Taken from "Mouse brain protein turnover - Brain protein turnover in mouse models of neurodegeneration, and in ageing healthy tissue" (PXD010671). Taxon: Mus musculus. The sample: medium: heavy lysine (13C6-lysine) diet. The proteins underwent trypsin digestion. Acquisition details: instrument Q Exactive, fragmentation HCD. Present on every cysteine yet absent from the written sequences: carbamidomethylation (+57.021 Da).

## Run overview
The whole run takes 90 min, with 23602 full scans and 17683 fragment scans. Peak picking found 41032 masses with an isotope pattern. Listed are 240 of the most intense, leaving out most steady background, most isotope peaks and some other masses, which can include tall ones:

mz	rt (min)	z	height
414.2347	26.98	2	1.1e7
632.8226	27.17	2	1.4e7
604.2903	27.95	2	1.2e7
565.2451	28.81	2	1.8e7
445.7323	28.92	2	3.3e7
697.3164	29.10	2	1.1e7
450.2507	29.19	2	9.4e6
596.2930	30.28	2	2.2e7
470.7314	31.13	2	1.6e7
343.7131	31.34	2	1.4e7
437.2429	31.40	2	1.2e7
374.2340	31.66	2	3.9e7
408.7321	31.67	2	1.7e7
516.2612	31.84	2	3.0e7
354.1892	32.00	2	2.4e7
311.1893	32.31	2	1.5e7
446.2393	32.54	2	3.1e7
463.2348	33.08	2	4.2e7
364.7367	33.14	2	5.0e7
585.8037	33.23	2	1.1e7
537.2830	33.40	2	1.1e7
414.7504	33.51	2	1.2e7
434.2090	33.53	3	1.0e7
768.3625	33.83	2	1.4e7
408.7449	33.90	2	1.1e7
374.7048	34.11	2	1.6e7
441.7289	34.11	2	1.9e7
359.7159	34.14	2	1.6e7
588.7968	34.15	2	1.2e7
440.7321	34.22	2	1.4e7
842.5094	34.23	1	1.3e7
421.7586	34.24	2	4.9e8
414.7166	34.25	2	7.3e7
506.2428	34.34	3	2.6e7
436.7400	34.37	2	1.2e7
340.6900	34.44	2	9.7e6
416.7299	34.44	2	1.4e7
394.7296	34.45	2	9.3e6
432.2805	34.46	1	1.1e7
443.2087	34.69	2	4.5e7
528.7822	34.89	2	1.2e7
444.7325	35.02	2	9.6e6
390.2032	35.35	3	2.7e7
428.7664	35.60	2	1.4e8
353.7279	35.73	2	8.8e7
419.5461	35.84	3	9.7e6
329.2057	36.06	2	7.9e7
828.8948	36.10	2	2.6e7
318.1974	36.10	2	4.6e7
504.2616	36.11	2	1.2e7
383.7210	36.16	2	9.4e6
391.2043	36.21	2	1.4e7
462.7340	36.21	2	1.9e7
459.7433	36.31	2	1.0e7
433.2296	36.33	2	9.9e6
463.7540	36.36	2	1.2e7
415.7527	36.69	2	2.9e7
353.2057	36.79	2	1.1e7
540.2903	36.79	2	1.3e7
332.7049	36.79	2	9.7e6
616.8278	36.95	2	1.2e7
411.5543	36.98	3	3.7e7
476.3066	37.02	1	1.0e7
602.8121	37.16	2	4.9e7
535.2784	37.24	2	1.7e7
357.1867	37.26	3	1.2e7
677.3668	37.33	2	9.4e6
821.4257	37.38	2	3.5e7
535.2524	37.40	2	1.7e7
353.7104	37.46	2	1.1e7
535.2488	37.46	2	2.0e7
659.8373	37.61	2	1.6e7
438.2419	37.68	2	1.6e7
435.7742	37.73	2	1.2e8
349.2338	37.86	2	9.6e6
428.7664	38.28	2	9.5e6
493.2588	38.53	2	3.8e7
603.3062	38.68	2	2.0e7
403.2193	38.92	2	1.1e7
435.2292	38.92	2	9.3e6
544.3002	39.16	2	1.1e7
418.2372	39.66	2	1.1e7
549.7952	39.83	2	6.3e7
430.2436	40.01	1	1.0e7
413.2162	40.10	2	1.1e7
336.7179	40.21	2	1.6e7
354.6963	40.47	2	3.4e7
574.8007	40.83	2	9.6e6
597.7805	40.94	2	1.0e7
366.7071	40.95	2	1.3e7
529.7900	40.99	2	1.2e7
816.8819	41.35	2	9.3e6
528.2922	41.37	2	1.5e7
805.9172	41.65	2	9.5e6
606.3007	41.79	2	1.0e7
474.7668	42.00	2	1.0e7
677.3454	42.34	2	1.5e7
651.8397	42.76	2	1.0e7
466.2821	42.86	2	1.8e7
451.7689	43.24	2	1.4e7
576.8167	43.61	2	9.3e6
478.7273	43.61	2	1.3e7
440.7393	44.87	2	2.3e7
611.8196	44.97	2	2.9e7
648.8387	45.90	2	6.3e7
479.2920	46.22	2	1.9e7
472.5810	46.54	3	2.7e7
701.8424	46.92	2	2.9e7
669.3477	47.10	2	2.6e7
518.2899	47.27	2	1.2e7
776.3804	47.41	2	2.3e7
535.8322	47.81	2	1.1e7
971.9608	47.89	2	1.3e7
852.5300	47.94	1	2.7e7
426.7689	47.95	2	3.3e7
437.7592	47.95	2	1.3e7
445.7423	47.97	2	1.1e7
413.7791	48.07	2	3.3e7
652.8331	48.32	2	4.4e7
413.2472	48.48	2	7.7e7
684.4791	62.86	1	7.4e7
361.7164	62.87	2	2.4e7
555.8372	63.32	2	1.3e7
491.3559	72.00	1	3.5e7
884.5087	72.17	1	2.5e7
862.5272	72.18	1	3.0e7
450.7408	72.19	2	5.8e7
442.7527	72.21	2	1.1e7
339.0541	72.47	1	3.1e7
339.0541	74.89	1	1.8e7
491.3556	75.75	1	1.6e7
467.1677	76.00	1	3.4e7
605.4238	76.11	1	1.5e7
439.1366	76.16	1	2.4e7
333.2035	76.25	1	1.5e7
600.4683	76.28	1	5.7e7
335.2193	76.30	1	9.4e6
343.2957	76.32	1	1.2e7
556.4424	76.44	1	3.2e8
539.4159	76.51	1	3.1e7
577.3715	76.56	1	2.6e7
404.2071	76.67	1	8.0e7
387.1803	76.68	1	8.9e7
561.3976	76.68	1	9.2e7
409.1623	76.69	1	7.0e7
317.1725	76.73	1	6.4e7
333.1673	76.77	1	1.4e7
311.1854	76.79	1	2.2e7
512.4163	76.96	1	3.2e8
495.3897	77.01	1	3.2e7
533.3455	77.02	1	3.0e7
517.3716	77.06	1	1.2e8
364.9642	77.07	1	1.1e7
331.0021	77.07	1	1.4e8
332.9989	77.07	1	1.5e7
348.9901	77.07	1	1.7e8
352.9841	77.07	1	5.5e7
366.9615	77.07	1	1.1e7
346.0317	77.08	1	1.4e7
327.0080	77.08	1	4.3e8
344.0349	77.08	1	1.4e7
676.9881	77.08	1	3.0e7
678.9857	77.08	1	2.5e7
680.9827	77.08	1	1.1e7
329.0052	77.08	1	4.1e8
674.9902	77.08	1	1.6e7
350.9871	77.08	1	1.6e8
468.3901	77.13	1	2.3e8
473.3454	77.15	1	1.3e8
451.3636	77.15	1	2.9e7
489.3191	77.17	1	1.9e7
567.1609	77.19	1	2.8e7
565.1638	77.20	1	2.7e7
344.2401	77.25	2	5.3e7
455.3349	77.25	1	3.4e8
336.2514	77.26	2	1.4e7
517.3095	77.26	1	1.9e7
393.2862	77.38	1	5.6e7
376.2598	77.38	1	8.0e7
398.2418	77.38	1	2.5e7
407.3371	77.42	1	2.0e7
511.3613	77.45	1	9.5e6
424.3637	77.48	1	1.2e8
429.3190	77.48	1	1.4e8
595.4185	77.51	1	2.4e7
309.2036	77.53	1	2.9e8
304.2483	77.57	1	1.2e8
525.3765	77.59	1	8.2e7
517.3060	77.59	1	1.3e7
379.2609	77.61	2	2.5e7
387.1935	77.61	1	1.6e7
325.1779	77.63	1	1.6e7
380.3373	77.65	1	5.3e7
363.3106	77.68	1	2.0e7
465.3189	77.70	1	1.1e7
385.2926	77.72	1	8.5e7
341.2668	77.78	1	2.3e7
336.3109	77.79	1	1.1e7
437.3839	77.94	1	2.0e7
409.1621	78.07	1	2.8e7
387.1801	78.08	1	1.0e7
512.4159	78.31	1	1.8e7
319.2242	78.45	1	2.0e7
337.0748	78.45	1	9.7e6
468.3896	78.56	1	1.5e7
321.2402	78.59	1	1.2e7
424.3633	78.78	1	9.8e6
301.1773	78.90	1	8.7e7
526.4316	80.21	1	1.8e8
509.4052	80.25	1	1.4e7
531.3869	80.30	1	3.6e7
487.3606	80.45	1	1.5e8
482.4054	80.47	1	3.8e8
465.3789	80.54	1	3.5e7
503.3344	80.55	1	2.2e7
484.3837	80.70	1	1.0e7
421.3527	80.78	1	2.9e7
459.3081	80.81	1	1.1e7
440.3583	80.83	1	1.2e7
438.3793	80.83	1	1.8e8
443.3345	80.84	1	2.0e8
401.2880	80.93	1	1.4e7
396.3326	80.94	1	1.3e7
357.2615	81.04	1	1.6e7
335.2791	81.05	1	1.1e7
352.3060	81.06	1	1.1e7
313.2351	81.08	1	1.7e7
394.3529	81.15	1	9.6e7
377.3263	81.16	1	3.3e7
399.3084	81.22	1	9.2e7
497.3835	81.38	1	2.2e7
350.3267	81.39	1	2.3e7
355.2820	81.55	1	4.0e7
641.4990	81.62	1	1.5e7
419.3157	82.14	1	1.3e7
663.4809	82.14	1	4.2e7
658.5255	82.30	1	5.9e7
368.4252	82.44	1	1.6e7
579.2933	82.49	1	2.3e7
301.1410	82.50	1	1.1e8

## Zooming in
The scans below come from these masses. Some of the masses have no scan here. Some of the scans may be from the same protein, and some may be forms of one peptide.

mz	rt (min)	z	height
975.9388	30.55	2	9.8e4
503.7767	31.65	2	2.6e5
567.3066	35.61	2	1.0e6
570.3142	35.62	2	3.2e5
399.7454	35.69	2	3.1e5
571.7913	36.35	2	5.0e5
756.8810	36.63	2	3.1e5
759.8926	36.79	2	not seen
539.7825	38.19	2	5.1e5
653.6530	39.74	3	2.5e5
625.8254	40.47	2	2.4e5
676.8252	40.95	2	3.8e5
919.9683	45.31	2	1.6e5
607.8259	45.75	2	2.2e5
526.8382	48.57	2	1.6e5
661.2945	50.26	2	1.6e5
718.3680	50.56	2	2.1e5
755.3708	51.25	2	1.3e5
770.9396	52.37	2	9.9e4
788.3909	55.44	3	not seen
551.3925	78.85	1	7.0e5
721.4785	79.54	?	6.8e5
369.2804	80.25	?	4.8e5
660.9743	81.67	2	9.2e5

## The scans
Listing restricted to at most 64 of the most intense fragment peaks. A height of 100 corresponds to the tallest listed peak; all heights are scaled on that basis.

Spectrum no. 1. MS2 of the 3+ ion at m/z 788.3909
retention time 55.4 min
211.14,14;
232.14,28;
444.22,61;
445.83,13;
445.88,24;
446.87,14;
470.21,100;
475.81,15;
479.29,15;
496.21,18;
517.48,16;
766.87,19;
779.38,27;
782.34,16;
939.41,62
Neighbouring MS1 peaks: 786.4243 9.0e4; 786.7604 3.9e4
Candidates, best first:
  IPAYFITVHDPAVPPGEDPDGR	60%
Explained peaks: 232.14 is y2, 444.22 is y4, 939.41 is y9, 470.21 is y9++, 211.14 is b2, 496.21 is int PPGED

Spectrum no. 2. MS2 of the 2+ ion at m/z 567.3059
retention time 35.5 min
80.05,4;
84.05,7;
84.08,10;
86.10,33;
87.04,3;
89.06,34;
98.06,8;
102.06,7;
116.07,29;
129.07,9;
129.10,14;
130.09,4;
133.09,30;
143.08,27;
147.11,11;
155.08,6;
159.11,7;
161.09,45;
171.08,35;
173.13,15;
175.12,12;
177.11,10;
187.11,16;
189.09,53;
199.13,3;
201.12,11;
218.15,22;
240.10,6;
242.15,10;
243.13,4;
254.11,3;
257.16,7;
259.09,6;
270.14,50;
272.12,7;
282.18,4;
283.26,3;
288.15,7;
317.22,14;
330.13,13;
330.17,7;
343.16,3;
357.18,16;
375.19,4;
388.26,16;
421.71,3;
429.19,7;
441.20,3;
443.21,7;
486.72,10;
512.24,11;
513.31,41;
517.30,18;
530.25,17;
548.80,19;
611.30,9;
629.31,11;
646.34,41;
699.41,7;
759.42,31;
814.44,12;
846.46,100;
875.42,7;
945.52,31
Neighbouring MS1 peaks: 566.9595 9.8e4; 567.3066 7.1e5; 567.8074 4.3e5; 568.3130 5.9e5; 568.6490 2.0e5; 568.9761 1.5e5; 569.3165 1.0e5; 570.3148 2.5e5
Candidates, best first:
  STVSIEEAVAK	99%
Explained peaks: 147.11 is y1, 218.15 is y2, 317.22 is y3, 388.26 is y4, 517.30 is y5, 646.34 is y6, 759.42 is y7, 846.46 is y8, 945.52 is y9, 189.09 is b2, 288.15 is b3, 375.19 is b4, 129.10 is y1-H2O, 130.09 is y1-NH3, 201.12 is y2-NH3, 629.31 is y6-NH3, 171.08 is b2-H2O, 270.14 is b3-H2O, 357.18 is b4-H2O, 161.09 is a2, 159.11 is int VS-CO, 187.11 is int VS, 242.15 is int AVA, 243.13 is int IE, 259.09 is int EE, 330.13 is int EEA, 330.17 is int SIE, 429.19 is int EEAV, 443.21 is int IEEA, 84.05 is Imm-E-H2O, 84.08 is Imm-K-NH3, 86.10 is Imm-L/I, 102.06 is Imm-E

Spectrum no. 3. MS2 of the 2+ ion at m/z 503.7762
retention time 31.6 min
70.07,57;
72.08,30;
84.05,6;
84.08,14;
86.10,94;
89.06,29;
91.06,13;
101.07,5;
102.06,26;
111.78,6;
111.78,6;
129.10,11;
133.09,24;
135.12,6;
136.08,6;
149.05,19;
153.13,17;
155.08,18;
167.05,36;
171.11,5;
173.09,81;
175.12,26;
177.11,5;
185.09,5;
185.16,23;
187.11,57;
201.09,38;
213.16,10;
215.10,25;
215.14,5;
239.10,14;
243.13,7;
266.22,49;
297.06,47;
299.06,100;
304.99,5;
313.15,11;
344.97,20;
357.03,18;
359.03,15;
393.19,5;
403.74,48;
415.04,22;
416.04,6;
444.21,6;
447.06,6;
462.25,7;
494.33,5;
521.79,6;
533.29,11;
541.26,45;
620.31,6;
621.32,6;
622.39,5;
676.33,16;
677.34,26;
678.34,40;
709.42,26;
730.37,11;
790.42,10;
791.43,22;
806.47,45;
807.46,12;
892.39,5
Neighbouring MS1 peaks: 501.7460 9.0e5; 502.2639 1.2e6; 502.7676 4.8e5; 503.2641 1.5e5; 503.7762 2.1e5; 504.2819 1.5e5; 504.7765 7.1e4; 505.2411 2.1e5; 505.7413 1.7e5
Candidates, best first:
  AEPSQLDIK[+6.0201]	99%
Explained peaks: 153.13 is y1, 266.22 is y2, 494.33 is y4, 622.39 is y5, 709.42 is y6, 806.47 is y7, 403.74 is y7++, 201.09 is b2, 135.12 is y1-H2O, 173.09 is a2, 313.15 is int PSQ, 444.21 is int SQLD, 541.26 is int PSQLD, 70.07 is Imm-P, 84.05 is Imm-E-H2O, 86.10 is Imm-L/I, 101.07 is Imm-Q, 102.06 is Imm-E

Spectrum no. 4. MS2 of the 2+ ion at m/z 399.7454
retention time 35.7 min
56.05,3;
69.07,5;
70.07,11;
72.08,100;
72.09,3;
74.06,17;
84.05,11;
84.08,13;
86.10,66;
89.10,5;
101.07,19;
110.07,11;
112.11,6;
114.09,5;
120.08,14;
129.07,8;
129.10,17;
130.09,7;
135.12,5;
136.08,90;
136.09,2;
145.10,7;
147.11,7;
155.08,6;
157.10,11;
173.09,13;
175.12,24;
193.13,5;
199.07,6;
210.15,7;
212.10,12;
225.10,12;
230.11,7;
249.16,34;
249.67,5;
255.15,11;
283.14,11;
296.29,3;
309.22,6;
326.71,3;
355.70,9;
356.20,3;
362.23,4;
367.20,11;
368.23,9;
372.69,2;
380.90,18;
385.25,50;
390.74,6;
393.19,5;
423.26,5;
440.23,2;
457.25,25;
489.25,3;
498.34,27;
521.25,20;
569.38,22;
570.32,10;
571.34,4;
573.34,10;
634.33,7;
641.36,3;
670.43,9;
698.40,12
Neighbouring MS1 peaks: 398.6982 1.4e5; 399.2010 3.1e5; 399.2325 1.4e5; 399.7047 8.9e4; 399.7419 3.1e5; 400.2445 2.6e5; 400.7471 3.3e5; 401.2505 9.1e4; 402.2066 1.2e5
Candidates, best first:
  GATALPLR	99%
Explained peaks: 175.12 is y1, 385.25 is y3, 498.34 is y4, 249.67 is y4++, 569.38 is y5, 670.43 is y6, 129.07 is b2, 230.11 is b3, 368.23 is y3-NH3, 326.71 is y6-H2O++, 362.23 is y7-H2O++, 212.10 is b3-H2O, 283.14 is b4-H2O, 101.07 is a2, 390.74 is precursor-H2O++, 70.07 is Imm-P, 74.06 is Imm-T, 86.10 is Imm-L/I

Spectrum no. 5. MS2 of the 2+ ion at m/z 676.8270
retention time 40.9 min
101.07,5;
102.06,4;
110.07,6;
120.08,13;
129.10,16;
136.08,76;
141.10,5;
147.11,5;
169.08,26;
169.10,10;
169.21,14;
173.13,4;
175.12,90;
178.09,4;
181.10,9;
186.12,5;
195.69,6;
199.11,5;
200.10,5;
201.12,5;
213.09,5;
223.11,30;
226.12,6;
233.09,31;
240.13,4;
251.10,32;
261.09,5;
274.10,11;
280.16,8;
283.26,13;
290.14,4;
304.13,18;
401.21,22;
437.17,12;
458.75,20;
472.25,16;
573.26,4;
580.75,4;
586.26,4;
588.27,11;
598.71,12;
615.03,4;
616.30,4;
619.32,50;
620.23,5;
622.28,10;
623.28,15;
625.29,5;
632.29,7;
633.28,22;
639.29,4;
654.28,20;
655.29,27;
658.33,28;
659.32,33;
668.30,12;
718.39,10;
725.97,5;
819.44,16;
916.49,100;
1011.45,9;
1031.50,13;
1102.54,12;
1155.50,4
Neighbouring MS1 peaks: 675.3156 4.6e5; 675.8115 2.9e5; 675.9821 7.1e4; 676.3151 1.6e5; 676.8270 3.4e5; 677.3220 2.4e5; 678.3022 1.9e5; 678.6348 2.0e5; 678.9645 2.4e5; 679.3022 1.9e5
Candidates, best first:
  YSADPTVFAPER	99%
Explained peaks: 175.12 is y1, 401.21 is y3, 472.25 is y4, 619.32 is y5, 718.39 is y6, 819.44 is y7, 916.49 is y8, 458.75 is y8++, 1031.50 is y9, 1102.54 is y10, 251.10 is b2, 437.17 is b4, 233.09 is b2-H2O, 304.13 is b3-H2O, 223.11 is a2, 141.10 is int AP-CO, 169.10 is int AP, 173.13 is int TV-CO, 181.10 is int PT-H2O, 199.11 is int PT, 201.12 is int TV, 213.09 is int DP, 274.10 is int SAD, 102.06 is Imm-E, 120.08 is Imm-F, 136.08 is Imm-Y

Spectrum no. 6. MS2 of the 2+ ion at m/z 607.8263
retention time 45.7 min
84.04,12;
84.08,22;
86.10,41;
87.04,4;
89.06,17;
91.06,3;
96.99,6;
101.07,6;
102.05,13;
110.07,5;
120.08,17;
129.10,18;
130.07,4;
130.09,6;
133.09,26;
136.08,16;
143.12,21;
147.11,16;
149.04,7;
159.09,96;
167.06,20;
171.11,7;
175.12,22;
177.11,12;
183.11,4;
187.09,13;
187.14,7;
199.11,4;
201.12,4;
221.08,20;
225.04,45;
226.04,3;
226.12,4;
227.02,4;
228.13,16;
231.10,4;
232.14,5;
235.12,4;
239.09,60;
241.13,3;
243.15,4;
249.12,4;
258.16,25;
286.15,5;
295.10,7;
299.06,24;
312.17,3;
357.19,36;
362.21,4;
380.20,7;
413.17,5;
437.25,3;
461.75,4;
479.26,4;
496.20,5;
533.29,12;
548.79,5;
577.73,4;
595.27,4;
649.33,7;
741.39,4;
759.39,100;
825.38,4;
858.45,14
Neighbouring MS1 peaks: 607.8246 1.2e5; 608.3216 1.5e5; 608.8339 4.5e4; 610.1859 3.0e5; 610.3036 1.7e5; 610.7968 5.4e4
Candidates, best first:
  GIWVPEGETVK	95%
Explained peaks: 147.11 is y1, 533.29 is y5, 759.39 is y7, 380.20 is y7++, 858.45 is y8, 171.11 is b2, 357.19 is b3, 129.10 is y1-H2O, 130.09 is y1-NH3, 143.12 is a2, 413.17 is int PEGE, 84.04 is Imm-E-H2O, 84.08 is Imm-K-NH3, 86.10 is Imm-L/I, 102.05 is Imm-E, 159.09 is Imm-W

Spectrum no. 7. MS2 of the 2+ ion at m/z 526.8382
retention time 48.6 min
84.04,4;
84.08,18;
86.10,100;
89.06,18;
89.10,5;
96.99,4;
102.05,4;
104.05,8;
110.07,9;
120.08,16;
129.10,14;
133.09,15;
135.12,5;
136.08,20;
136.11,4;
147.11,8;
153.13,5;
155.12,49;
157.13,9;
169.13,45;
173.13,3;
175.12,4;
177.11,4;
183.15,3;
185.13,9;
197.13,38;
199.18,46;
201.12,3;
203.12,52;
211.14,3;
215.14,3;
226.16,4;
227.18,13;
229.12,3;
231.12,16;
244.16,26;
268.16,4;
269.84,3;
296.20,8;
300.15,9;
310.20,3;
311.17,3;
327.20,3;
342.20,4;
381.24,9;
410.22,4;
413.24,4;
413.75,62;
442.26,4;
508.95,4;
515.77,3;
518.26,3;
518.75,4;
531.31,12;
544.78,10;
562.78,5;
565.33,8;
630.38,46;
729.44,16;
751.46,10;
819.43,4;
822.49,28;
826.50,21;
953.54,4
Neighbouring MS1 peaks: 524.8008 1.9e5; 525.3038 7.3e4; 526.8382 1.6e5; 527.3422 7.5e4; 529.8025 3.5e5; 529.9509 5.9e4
Candidates, best first:
  LLPVVSSLPK	99%
Explained peaks: 147.11 is y1, 244.16 is y2, 531.31 is y5, 630.38 is y6, 729.44 is y7, 826.50 is y8, 413.75 is y8++, 227.18 is b2, 129.10 is y1-H2O, 226.16 is y2-H2O, 199.18 is a2, 84.08 is Imm-K-NH3, 86.10 is Imm-L/I

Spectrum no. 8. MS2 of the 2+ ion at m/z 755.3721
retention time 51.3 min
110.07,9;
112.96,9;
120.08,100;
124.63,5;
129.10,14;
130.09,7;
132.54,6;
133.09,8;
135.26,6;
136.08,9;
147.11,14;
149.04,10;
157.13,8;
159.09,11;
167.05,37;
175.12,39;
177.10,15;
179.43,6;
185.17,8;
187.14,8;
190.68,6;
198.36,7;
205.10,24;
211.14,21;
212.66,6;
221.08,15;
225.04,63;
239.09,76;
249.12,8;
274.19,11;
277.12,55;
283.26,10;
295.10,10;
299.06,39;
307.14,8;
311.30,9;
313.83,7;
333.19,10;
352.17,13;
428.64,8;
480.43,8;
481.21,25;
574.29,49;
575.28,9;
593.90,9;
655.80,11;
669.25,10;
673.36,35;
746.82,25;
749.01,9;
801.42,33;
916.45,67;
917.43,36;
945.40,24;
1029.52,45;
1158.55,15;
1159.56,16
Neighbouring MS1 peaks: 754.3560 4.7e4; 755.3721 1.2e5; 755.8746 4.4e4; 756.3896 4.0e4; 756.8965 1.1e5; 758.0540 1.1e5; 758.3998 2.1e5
Candidates, best first:
  GFFEIDQVNGEVR	99%
Explained peaks: 175.12 is y1, 274.19 is y2, 574.29 is y5, 673.36 is y6, 801.42 is y7, 916.45 is y8, 1029.52 is y9, 205.10 is b2, 352.17 is b3, 481.21 is b4, 177.10 is a2, 120.08 is Imm-F

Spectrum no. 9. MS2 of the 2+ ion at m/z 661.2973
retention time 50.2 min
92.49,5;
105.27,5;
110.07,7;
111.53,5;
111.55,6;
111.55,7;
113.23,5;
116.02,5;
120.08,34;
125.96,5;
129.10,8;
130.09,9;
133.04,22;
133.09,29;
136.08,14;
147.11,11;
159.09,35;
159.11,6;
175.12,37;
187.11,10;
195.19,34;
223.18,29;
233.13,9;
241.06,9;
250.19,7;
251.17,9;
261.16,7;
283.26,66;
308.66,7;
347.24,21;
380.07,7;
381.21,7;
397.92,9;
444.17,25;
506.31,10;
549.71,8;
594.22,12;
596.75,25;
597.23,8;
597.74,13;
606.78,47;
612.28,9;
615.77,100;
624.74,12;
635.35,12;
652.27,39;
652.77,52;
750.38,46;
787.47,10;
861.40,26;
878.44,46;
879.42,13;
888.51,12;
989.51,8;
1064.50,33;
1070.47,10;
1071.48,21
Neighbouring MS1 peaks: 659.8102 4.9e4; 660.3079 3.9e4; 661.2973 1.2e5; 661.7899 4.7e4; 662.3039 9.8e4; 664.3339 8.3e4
Candidates, best first:
  CPWQDEAFIR	90%
Explained peaks: 175.12 is y1, 506.31 is y4, 635.35 is y5, 750.38 is y6, 878.44 is y7, 444.17 is b3, 861.40 is y7-NH3, 133.04 is a1, 120.08 is Imm-F, 159.09 is Imm-W

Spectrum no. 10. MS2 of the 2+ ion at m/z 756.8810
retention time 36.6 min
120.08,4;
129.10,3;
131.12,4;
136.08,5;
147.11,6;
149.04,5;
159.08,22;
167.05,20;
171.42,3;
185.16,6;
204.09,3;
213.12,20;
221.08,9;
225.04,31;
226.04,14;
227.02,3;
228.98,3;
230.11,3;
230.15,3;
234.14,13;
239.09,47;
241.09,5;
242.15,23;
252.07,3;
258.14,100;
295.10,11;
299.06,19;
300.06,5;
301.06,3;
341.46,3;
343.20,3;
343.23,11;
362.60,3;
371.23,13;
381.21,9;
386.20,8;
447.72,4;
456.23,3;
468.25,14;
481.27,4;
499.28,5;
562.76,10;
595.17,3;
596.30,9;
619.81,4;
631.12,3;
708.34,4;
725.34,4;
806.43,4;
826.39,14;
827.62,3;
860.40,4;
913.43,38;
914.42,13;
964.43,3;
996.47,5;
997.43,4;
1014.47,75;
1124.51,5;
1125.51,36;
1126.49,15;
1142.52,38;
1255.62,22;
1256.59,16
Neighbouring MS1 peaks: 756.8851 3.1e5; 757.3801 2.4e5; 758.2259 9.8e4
Candidates, best first:
  TGVIQTSTEQSFSK	99%
Explained peaks: 147.11 is y1, 234.14 is y2, 381.21 is y3, 468.25 is y4, 596.30 is y5, 725.34 is y6, 826.39 is y7, 913.43 is y8, 1014.47 is y9, 1142.52 is y10, 1255.62 is y11, 159.08 is b2, 258.14 is b3, 371.23 is b4, 499.28 is b5, 129.10 is y1-H2O, 996.47 is y9-H2O, 997.43 is y9-NH3, 1124.51 is y10-H2O, 1125.51 is y10-NH3, 562.76 is y10-H2O++, 481.27 is b5-H2O, 230.15 is a3, 343.23 is a4, 230.11 is int QT, 242.15 is int IQ, 343.20 is int IQT, 120.08 is Imm-F

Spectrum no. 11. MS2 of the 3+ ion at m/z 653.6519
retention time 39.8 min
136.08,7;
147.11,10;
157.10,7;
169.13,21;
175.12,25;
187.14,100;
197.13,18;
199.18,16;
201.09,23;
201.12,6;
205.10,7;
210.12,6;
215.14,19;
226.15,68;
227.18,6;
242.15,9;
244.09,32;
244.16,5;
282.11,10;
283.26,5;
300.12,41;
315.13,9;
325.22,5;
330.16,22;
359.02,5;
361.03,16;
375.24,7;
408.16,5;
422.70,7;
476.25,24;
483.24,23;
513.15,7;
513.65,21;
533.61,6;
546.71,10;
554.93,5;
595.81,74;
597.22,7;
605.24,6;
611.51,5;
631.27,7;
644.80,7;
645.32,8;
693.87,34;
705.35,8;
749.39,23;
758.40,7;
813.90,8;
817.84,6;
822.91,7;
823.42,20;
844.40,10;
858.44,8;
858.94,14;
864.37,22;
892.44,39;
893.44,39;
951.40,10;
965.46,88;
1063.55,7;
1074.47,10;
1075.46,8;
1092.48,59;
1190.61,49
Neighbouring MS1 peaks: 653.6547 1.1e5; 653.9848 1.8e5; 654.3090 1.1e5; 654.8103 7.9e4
Candidates, best first:
  GGEAEEPVPKPYSQDLSR	99%
Explained peaks: 175.12 is y1, 375.24 is y3, 705.35 is y6, 965.46 is y8, 483.24 is y8++, 1190.61 is y10, 595.81 is y10++, 693.87 is y12++, 758.40 is y13++, 822.91 is y14++, 858.44 is y15++, 244.09 is b3, 315.13 is b4, 749.39 is y13-H2O++, 813.90 is y14-H2O++, 325.22 is int VPK, 136.08 is Imm-Y, 858.94 is y15++ 13C
Another precursor seems to contribute: TIDLCNNPMTK (2+), giving 147.11 is y1, 215.14 is b2, 330.16 is b3, 476.25 is y4, 864.37 is y7, 1092.48 is y9

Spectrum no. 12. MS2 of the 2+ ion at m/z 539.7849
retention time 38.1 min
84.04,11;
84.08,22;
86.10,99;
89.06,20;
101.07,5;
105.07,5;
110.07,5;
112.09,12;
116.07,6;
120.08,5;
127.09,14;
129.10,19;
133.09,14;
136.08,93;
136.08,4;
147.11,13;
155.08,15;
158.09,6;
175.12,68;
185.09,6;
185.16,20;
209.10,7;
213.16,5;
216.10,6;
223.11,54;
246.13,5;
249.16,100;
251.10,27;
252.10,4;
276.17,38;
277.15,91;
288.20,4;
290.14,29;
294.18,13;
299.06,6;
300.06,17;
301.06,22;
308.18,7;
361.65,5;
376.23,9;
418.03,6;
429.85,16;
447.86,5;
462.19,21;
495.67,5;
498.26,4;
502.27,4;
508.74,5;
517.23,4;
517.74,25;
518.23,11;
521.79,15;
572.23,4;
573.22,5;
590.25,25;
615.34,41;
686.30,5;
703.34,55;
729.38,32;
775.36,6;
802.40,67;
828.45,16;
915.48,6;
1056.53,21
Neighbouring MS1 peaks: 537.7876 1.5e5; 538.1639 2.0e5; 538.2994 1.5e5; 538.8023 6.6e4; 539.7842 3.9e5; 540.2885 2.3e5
Candidates, best first:
  YLVIQGDDR	90%
Explained peaks: 175.12 is y1, 290.14 is y2, 462.19 is y4, 590.25 is y5, 703.34 is y6, 802.40 is y7, 915.48 is y8, 277.15 is b2, 376.23 is b3, 158.09 is y1-NH3, 572.23 is y5-H2O, 573.22 is y5-NH3, 686.30 is y6-NH3, 249.16 is a2, 185.16 is int LV-CO, 213.16 is int LV, 84.04 is Imm-Q-NH3, 86.10 is Imm-L/I, 101.07 is Imm-Q, 112.09 is Imm-R-NH3, 136.08 is Imm-Y

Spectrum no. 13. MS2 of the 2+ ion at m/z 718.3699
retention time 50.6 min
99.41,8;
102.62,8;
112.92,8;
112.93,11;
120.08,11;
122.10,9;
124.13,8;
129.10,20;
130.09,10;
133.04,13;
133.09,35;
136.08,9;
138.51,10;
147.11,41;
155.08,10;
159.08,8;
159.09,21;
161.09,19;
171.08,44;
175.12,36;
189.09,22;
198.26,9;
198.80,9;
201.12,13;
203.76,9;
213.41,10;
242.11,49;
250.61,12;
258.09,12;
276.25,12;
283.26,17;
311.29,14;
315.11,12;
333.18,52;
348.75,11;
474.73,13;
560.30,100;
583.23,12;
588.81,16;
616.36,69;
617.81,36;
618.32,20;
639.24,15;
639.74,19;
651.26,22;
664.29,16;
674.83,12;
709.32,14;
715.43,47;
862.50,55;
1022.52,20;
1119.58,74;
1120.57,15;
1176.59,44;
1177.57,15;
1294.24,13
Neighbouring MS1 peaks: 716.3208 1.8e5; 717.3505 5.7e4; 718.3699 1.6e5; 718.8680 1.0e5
Candidates, best first:
  TSAGPCFVGLLGEK	99%
Explained peaks: 147.11 is y1, 333.18 is y3, 616.36 is y6, 715.43 is y7, 862.50 is y8, 1022.52 is y9, 1119.58 is y10, 560.30 is y10++, 1176.59 is y11, 588.81 is y11++, 189.09 is b2, 129.10 is y1-H2O, 130.09 is y1-NH3, 171.08 is b2-H2O, 242.11 is b3-H2O, 161.09 is a2, 155.08 is int GP, 258.09 is int PC, 315.11 is int GPC, 120.08 is Imm-F, 133.04 is Imm-C(cam)

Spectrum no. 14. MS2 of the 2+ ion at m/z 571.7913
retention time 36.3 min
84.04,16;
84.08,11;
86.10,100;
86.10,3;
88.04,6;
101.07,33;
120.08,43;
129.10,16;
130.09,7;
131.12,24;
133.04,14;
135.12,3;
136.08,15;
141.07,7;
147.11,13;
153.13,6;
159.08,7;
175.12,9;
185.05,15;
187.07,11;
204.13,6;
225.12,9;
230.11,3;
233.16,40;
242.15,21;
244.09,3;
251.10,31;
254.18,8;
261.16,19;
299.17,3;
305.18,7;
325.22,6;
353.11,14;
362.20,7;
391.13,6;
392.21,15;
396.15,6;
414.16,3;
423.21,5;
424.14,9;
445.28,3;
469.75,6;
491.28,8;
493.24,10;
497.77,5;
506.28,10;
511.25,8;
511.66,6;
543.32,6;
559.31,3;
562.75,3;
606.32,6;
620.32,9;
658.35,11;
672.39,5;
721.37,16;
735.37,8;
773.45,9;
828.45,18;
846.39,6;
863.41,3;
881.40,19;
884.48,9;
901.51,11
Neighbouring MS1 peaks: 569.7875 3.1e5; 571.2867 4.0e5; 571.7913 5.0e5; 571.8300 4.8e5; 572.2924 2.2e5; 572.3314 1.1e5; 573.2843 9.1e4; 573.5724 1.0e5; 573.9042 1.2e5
Candidates, best first:
  ADQGLDFAATK[+6.0201]	90%
Explained peaks: 153.13 is y1, 254.18 is y2, 325.22 is y3, 543.32 is y5, 658.35 is y6, 828.45 is y8, 187.07 is b2, 135.12 is y1-H2O, 469.75 is y9-H2O++, 159.08 is a2, 299.17 is int QGL, 84.04 is Imm-Q-NH3, 86.10 is Imm-L/I, 88.04 is Imm-D, 101.07 is Imm-Q, 120.08 is Imm-F

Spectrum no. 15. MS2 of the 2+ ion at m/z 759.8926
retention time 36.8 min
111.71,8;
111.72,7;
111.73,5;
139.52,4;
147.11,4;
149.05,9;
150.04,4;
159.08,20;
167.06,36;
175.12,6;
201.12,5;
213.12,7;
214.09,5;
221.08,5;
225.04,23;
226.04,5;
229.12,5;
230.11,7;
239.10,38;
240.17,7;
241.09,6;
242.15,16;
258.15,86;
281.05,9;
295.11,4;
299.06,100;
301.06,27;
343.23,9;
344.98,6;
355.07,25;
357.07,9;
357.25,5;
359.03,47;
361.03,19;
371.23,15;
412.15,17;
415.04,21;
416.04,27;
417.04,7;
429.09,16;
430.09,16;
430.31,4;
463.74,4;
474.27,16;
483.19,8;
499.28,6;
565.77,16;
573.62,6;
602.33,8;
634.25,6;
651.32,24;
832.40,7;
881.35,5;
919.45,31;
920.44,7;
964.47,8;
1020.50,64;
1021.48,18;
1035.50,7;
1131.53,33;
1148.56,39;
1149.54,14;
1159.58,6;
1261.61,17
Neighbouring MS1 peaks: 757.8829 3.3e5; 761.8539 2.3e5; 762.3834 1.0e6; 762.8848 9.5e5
Compared with scan 10, the neutral mass is about 6.02 Da heavier. Recurring here: scan 10's b2, b3 and b4. Moved by the same mass: scan 10's y2 to 240.17, y4 to 474.27, y5 to 602.33, y8 to 919.45, y9 to 1020.50.
Candidates, best first:
  TGVIQTSTEQSFSK[+6.0201]	99%
Explained peaks: 240.17 is y2, 474.27 is y4, 602.33 is y5, 919.45 is y8, 1020.50 is y9, 1148.56 is y10, 159.08 is b2, 258.15 is b3, 371.23 is b4, 1131.53 is y10-NH3, 565.77 is y10-H2O++, 343.23 is a4

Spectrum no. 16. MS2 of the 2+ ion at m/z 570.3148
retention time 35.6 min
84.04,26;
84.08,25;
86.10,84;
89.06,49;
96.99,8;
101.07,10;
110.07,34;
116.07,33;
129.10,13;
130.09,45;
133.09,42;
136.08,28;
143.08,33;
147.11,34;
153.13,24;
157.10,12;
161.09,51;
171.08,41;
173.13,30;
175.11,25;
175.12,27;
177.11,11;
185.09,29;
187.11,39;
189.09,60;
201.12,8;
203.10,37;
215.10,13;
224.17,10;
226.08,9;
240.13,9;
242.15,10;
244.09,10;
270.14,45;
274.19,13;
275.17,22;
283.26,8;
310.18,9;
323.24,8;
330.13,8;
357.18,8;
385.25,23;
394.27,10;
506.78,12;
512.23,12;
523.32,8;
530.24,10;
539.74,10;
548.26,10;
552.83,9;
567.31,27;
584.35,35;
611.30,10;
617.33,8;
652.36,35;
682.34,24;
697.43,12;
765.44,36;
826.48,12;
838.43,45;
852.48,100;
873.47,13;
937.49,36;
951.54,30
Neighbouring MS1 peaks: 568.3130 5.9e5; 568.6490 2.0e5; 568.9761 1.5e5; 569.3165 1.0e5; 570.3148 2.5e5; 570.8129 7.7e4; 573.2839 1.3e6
Compared with scan 2, the neutral mass is about 6.02 Da heavier. The peaks in common include that scan's b2. Moved by the same mass: scan 2's y1 to 153.13, y2 to 224.17, y3 to 323.24, y4 to 394.27, y5 to 523.32.
Candidates, best first:
  STVSIEEAVAK[+6.0201]	99%
Explained peaks: 153.13 is y1, 224.17 is y2, 323.24 is y3, 394.27 is y4, 523.32 is y5, 652.36 is y6, 765.44 is y7, 852.48 is y8, 951.54 is y9, 189.09 is b2, 171.08 is b2-H2O, 270.14 is b3-H2O, 357.18 is b4-H2O, 161.09 is a2, 242.15 is int AVA, 330.13 is int EEA, 84.04 is Imm-E-H2O, 86.10 is Imm-L/I

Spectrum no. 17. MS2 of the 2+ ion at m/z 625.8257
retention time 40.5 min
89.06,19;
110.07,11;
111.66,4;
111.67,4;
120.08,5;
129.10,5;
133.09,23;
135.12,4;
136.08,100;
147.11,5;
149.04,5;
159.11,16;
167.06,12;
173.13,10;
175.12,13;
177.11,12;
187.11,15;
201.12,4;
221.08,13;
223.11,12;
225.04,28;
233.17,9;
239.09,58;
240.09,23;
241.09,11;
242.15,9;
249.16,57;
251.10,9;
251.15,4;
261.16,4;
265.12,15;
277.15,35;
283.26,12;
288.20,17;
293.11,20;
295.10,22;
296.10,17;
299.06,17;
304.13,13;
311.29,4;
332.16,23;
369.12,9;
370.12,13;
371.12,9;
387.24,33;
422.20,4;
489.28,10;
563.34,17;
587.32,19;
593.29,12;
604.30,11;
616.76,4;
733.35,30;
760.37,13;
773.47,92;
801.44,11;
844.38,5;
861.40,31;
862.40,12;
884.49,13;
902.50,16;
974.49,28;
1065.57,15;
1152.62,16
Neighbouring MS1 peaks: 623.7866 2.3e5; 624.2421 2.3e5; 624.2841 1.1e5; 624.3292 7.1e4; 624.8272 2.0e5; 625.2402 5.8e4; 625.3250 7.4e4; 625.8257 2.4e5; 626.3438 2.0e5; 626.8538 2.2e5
Candidates, best first:
  LYLQEDSNLR	99%
Explained peaks: 175.12 is y1, 288.20 is y2, 489.28 is y4, 604.30 is y5, 733.35 is y6, 861.40 is y7, 974.49 is y8, 277.15 is b2, 844.38 is y7-NH3, 422.20 is y7-H2O++, 249.16 is a2, 136.08 is Imm-Y

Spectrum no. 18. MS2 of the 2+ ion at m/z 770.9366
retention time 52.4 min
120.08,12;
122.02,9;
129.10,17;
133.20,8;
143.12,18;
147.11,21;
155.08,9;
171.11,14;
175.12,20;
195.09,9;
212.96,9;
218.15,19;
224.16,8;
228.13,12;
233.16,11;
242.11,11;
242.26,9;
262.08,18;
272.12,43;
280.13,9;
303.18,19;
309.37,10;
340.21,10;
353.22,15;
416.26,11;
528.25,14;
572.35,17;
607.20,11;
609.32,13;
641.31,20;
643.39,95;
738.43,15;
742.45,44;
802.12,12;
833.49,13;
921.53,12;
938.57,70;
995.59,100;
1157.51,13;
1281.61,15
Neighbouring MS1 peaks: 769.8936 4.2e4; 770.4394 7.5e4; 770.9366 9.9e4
Candidates, best first:
  IGLNM[+15.9949]GPVVAGVIGAR as its M+1 isotope	95%
Explained peaks: 175.12 is y1, 303.18 is y3, 416.26 is y4, 572.35 is y6, 643.39 is y7, 742.45 is y8, 938.57 is y10, 995.59 is y11, 171.11 is b2, 528.25 is b5-NH3, 833.49 is b9-CH4SO, 143.12 is a2, 155.08 is int GP, 228.13 is int LN, 262.08 is int NM[+15.9949], 353.22 is int GPVV

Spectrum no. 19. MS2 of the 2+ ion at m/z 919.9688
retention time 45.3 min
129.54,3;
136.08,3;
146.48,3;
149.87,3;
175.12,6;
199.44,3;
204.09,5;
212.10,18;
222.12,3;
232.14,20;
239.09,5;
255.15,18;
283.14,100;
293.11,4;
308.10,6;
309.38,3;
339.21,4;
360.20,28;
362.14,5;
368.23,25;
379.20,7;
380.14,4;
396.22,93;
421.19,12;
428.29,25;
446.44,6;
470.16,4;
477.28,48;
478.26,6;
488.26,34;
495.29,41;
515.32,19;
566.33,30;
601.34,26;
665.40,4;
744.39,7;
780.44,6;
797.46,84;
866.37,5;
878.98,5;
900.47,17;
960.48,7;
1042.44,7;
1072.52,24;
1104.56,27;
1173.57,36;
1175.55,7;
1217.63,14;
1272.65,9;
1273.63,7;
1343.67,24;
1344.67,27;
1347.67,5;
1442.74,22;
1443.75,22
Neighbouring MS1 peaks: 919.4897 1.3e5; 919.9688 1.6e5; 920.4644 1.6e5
Candidates, best first:
  [-17.0265]-QDAVVAVTGDGVNDSPALK	90%
Explained peaks: 428.29 is y4, 515.32 is y5, 744.39 is y7, 900.47 is y9, 1072.52 is y11, 1173.57 is y12, 1272.65 is y13, 1343.67 is y14, 1442.74 is y15, 380.14 is b4-NH3, 1344.67 is y14 13C, 1443.75 is y15 13C

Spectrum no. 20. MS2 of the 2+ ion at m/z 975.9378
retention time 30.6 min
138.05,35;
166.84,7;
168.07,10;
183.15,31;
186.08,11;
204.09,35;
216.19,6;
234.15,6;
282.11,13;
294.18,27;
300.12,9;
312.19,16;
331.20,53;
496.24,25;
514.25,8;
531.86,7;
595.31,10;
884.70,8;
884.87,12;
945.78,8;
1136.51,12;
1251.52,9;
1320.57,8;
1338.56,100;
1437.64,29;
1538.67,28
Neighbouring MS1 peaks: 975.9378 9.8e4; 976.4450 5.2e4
Candidates, best first:
  DSPITVSDSSESNEATPSK	90%
Explained peaks: 234.15 is y2, 331.20 is y3, 1136.51 is y11, 1251.52 is y12, 1338.56 is y13, 1437.64 is y14, 1538.67 is y15, 300.12 is b3, 514.25 is b5, 1320.57 is y13-H2O, 282.11 is b3-H2O, 496.24 is b5-H2O, 595.31 is b6-H2O, 294.18 is int PIT-H2O, 312.19 is int PIT

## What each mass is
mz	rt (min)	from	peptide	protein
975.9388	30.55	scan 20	DSPITVSDSSESNEATPSK	Nwd2
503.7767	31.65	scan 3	AEPSQLDIK[+6.0201]	Map2
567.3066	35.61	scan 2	STVSIEEAVAK	Map2
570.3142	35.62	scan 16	STVSIEEAVAK[+6.0201]	Map2
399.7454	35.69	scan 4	GATALPLR	Abl2
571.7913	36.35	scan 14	ADQGLDFAATK[+6.0201]	Map2
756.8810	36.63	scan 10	TGVIQTSTEQSFSK	Map2
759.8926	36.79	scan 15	TGVIQTSTEQSFSK[+6.0201]	Map2
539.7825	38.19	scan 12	YLVIQGDDR	Erbb4
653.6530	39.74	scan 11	GGEAEEPVPKPYSQDLSR	Bsn
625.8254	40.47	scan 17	LYLQEDSNLR	Nwd2
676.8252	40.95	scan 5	YSADPTVFAPER	Erbb4
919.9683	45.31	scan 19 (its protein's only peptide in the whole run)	[-17.0265]-QDAVVAVTGDGVNDSPALK	Atp12a (rests on one peptide)
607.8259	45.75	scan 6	GIWVPEGETVK	Erbb4
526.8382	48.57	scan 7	LLPVVSSLPK	Nwd2
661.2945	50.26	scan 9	CPWQDEAFIR	Adcy6
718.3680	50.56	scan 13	TSAGPCFVGLLGEK	Nwd2
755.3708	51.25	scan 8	GFFEIDQVNGEVR	Pcdh19
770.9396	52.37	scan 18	IGLNM[+15.9949]GPVVAGVIGAR as its M+1 isotope	Adcy6
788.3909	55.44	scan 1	IPAYFITVHDPAVPPGEDPDGR (uncertain)	Vars1, if the peptide is right
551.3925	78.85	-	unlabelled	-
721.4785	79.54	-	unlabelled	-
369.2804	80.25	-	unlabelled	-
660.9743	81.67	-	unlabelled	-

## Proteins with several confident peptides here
- Scans 2, 3, 10, 14, 15 and 16: 4 peptides of Microtubule-associated protein 2 (Map2, P20357). These scans cover residues 444-454, 466-479 and 1036-1055 of its 1828 residues.
- Scans 5, 6 and 12: 3 peptides of Receptor tyrosine-protein kinase erbB-4 (Erbb4, Q61527). These scans cover residues 735-745, 984-992 and 1128-1139 of its 1308 residues.
- Scans 7, 13, 17 and 20: 4 peptides of NACHT and WD repeat domain-containing protein 2 (Nwd2, Q6P5U7). These scans cover residues 112-125, 744-753, 918-927 and 1700-1718 of its 1742 residues.
- Scans 9 and 18: 2 peptides of Adenylate cyclase type 6 (Adcy6, Q01341). These scans cover residues 62-71 and 1082-1097 of its 1165 residues.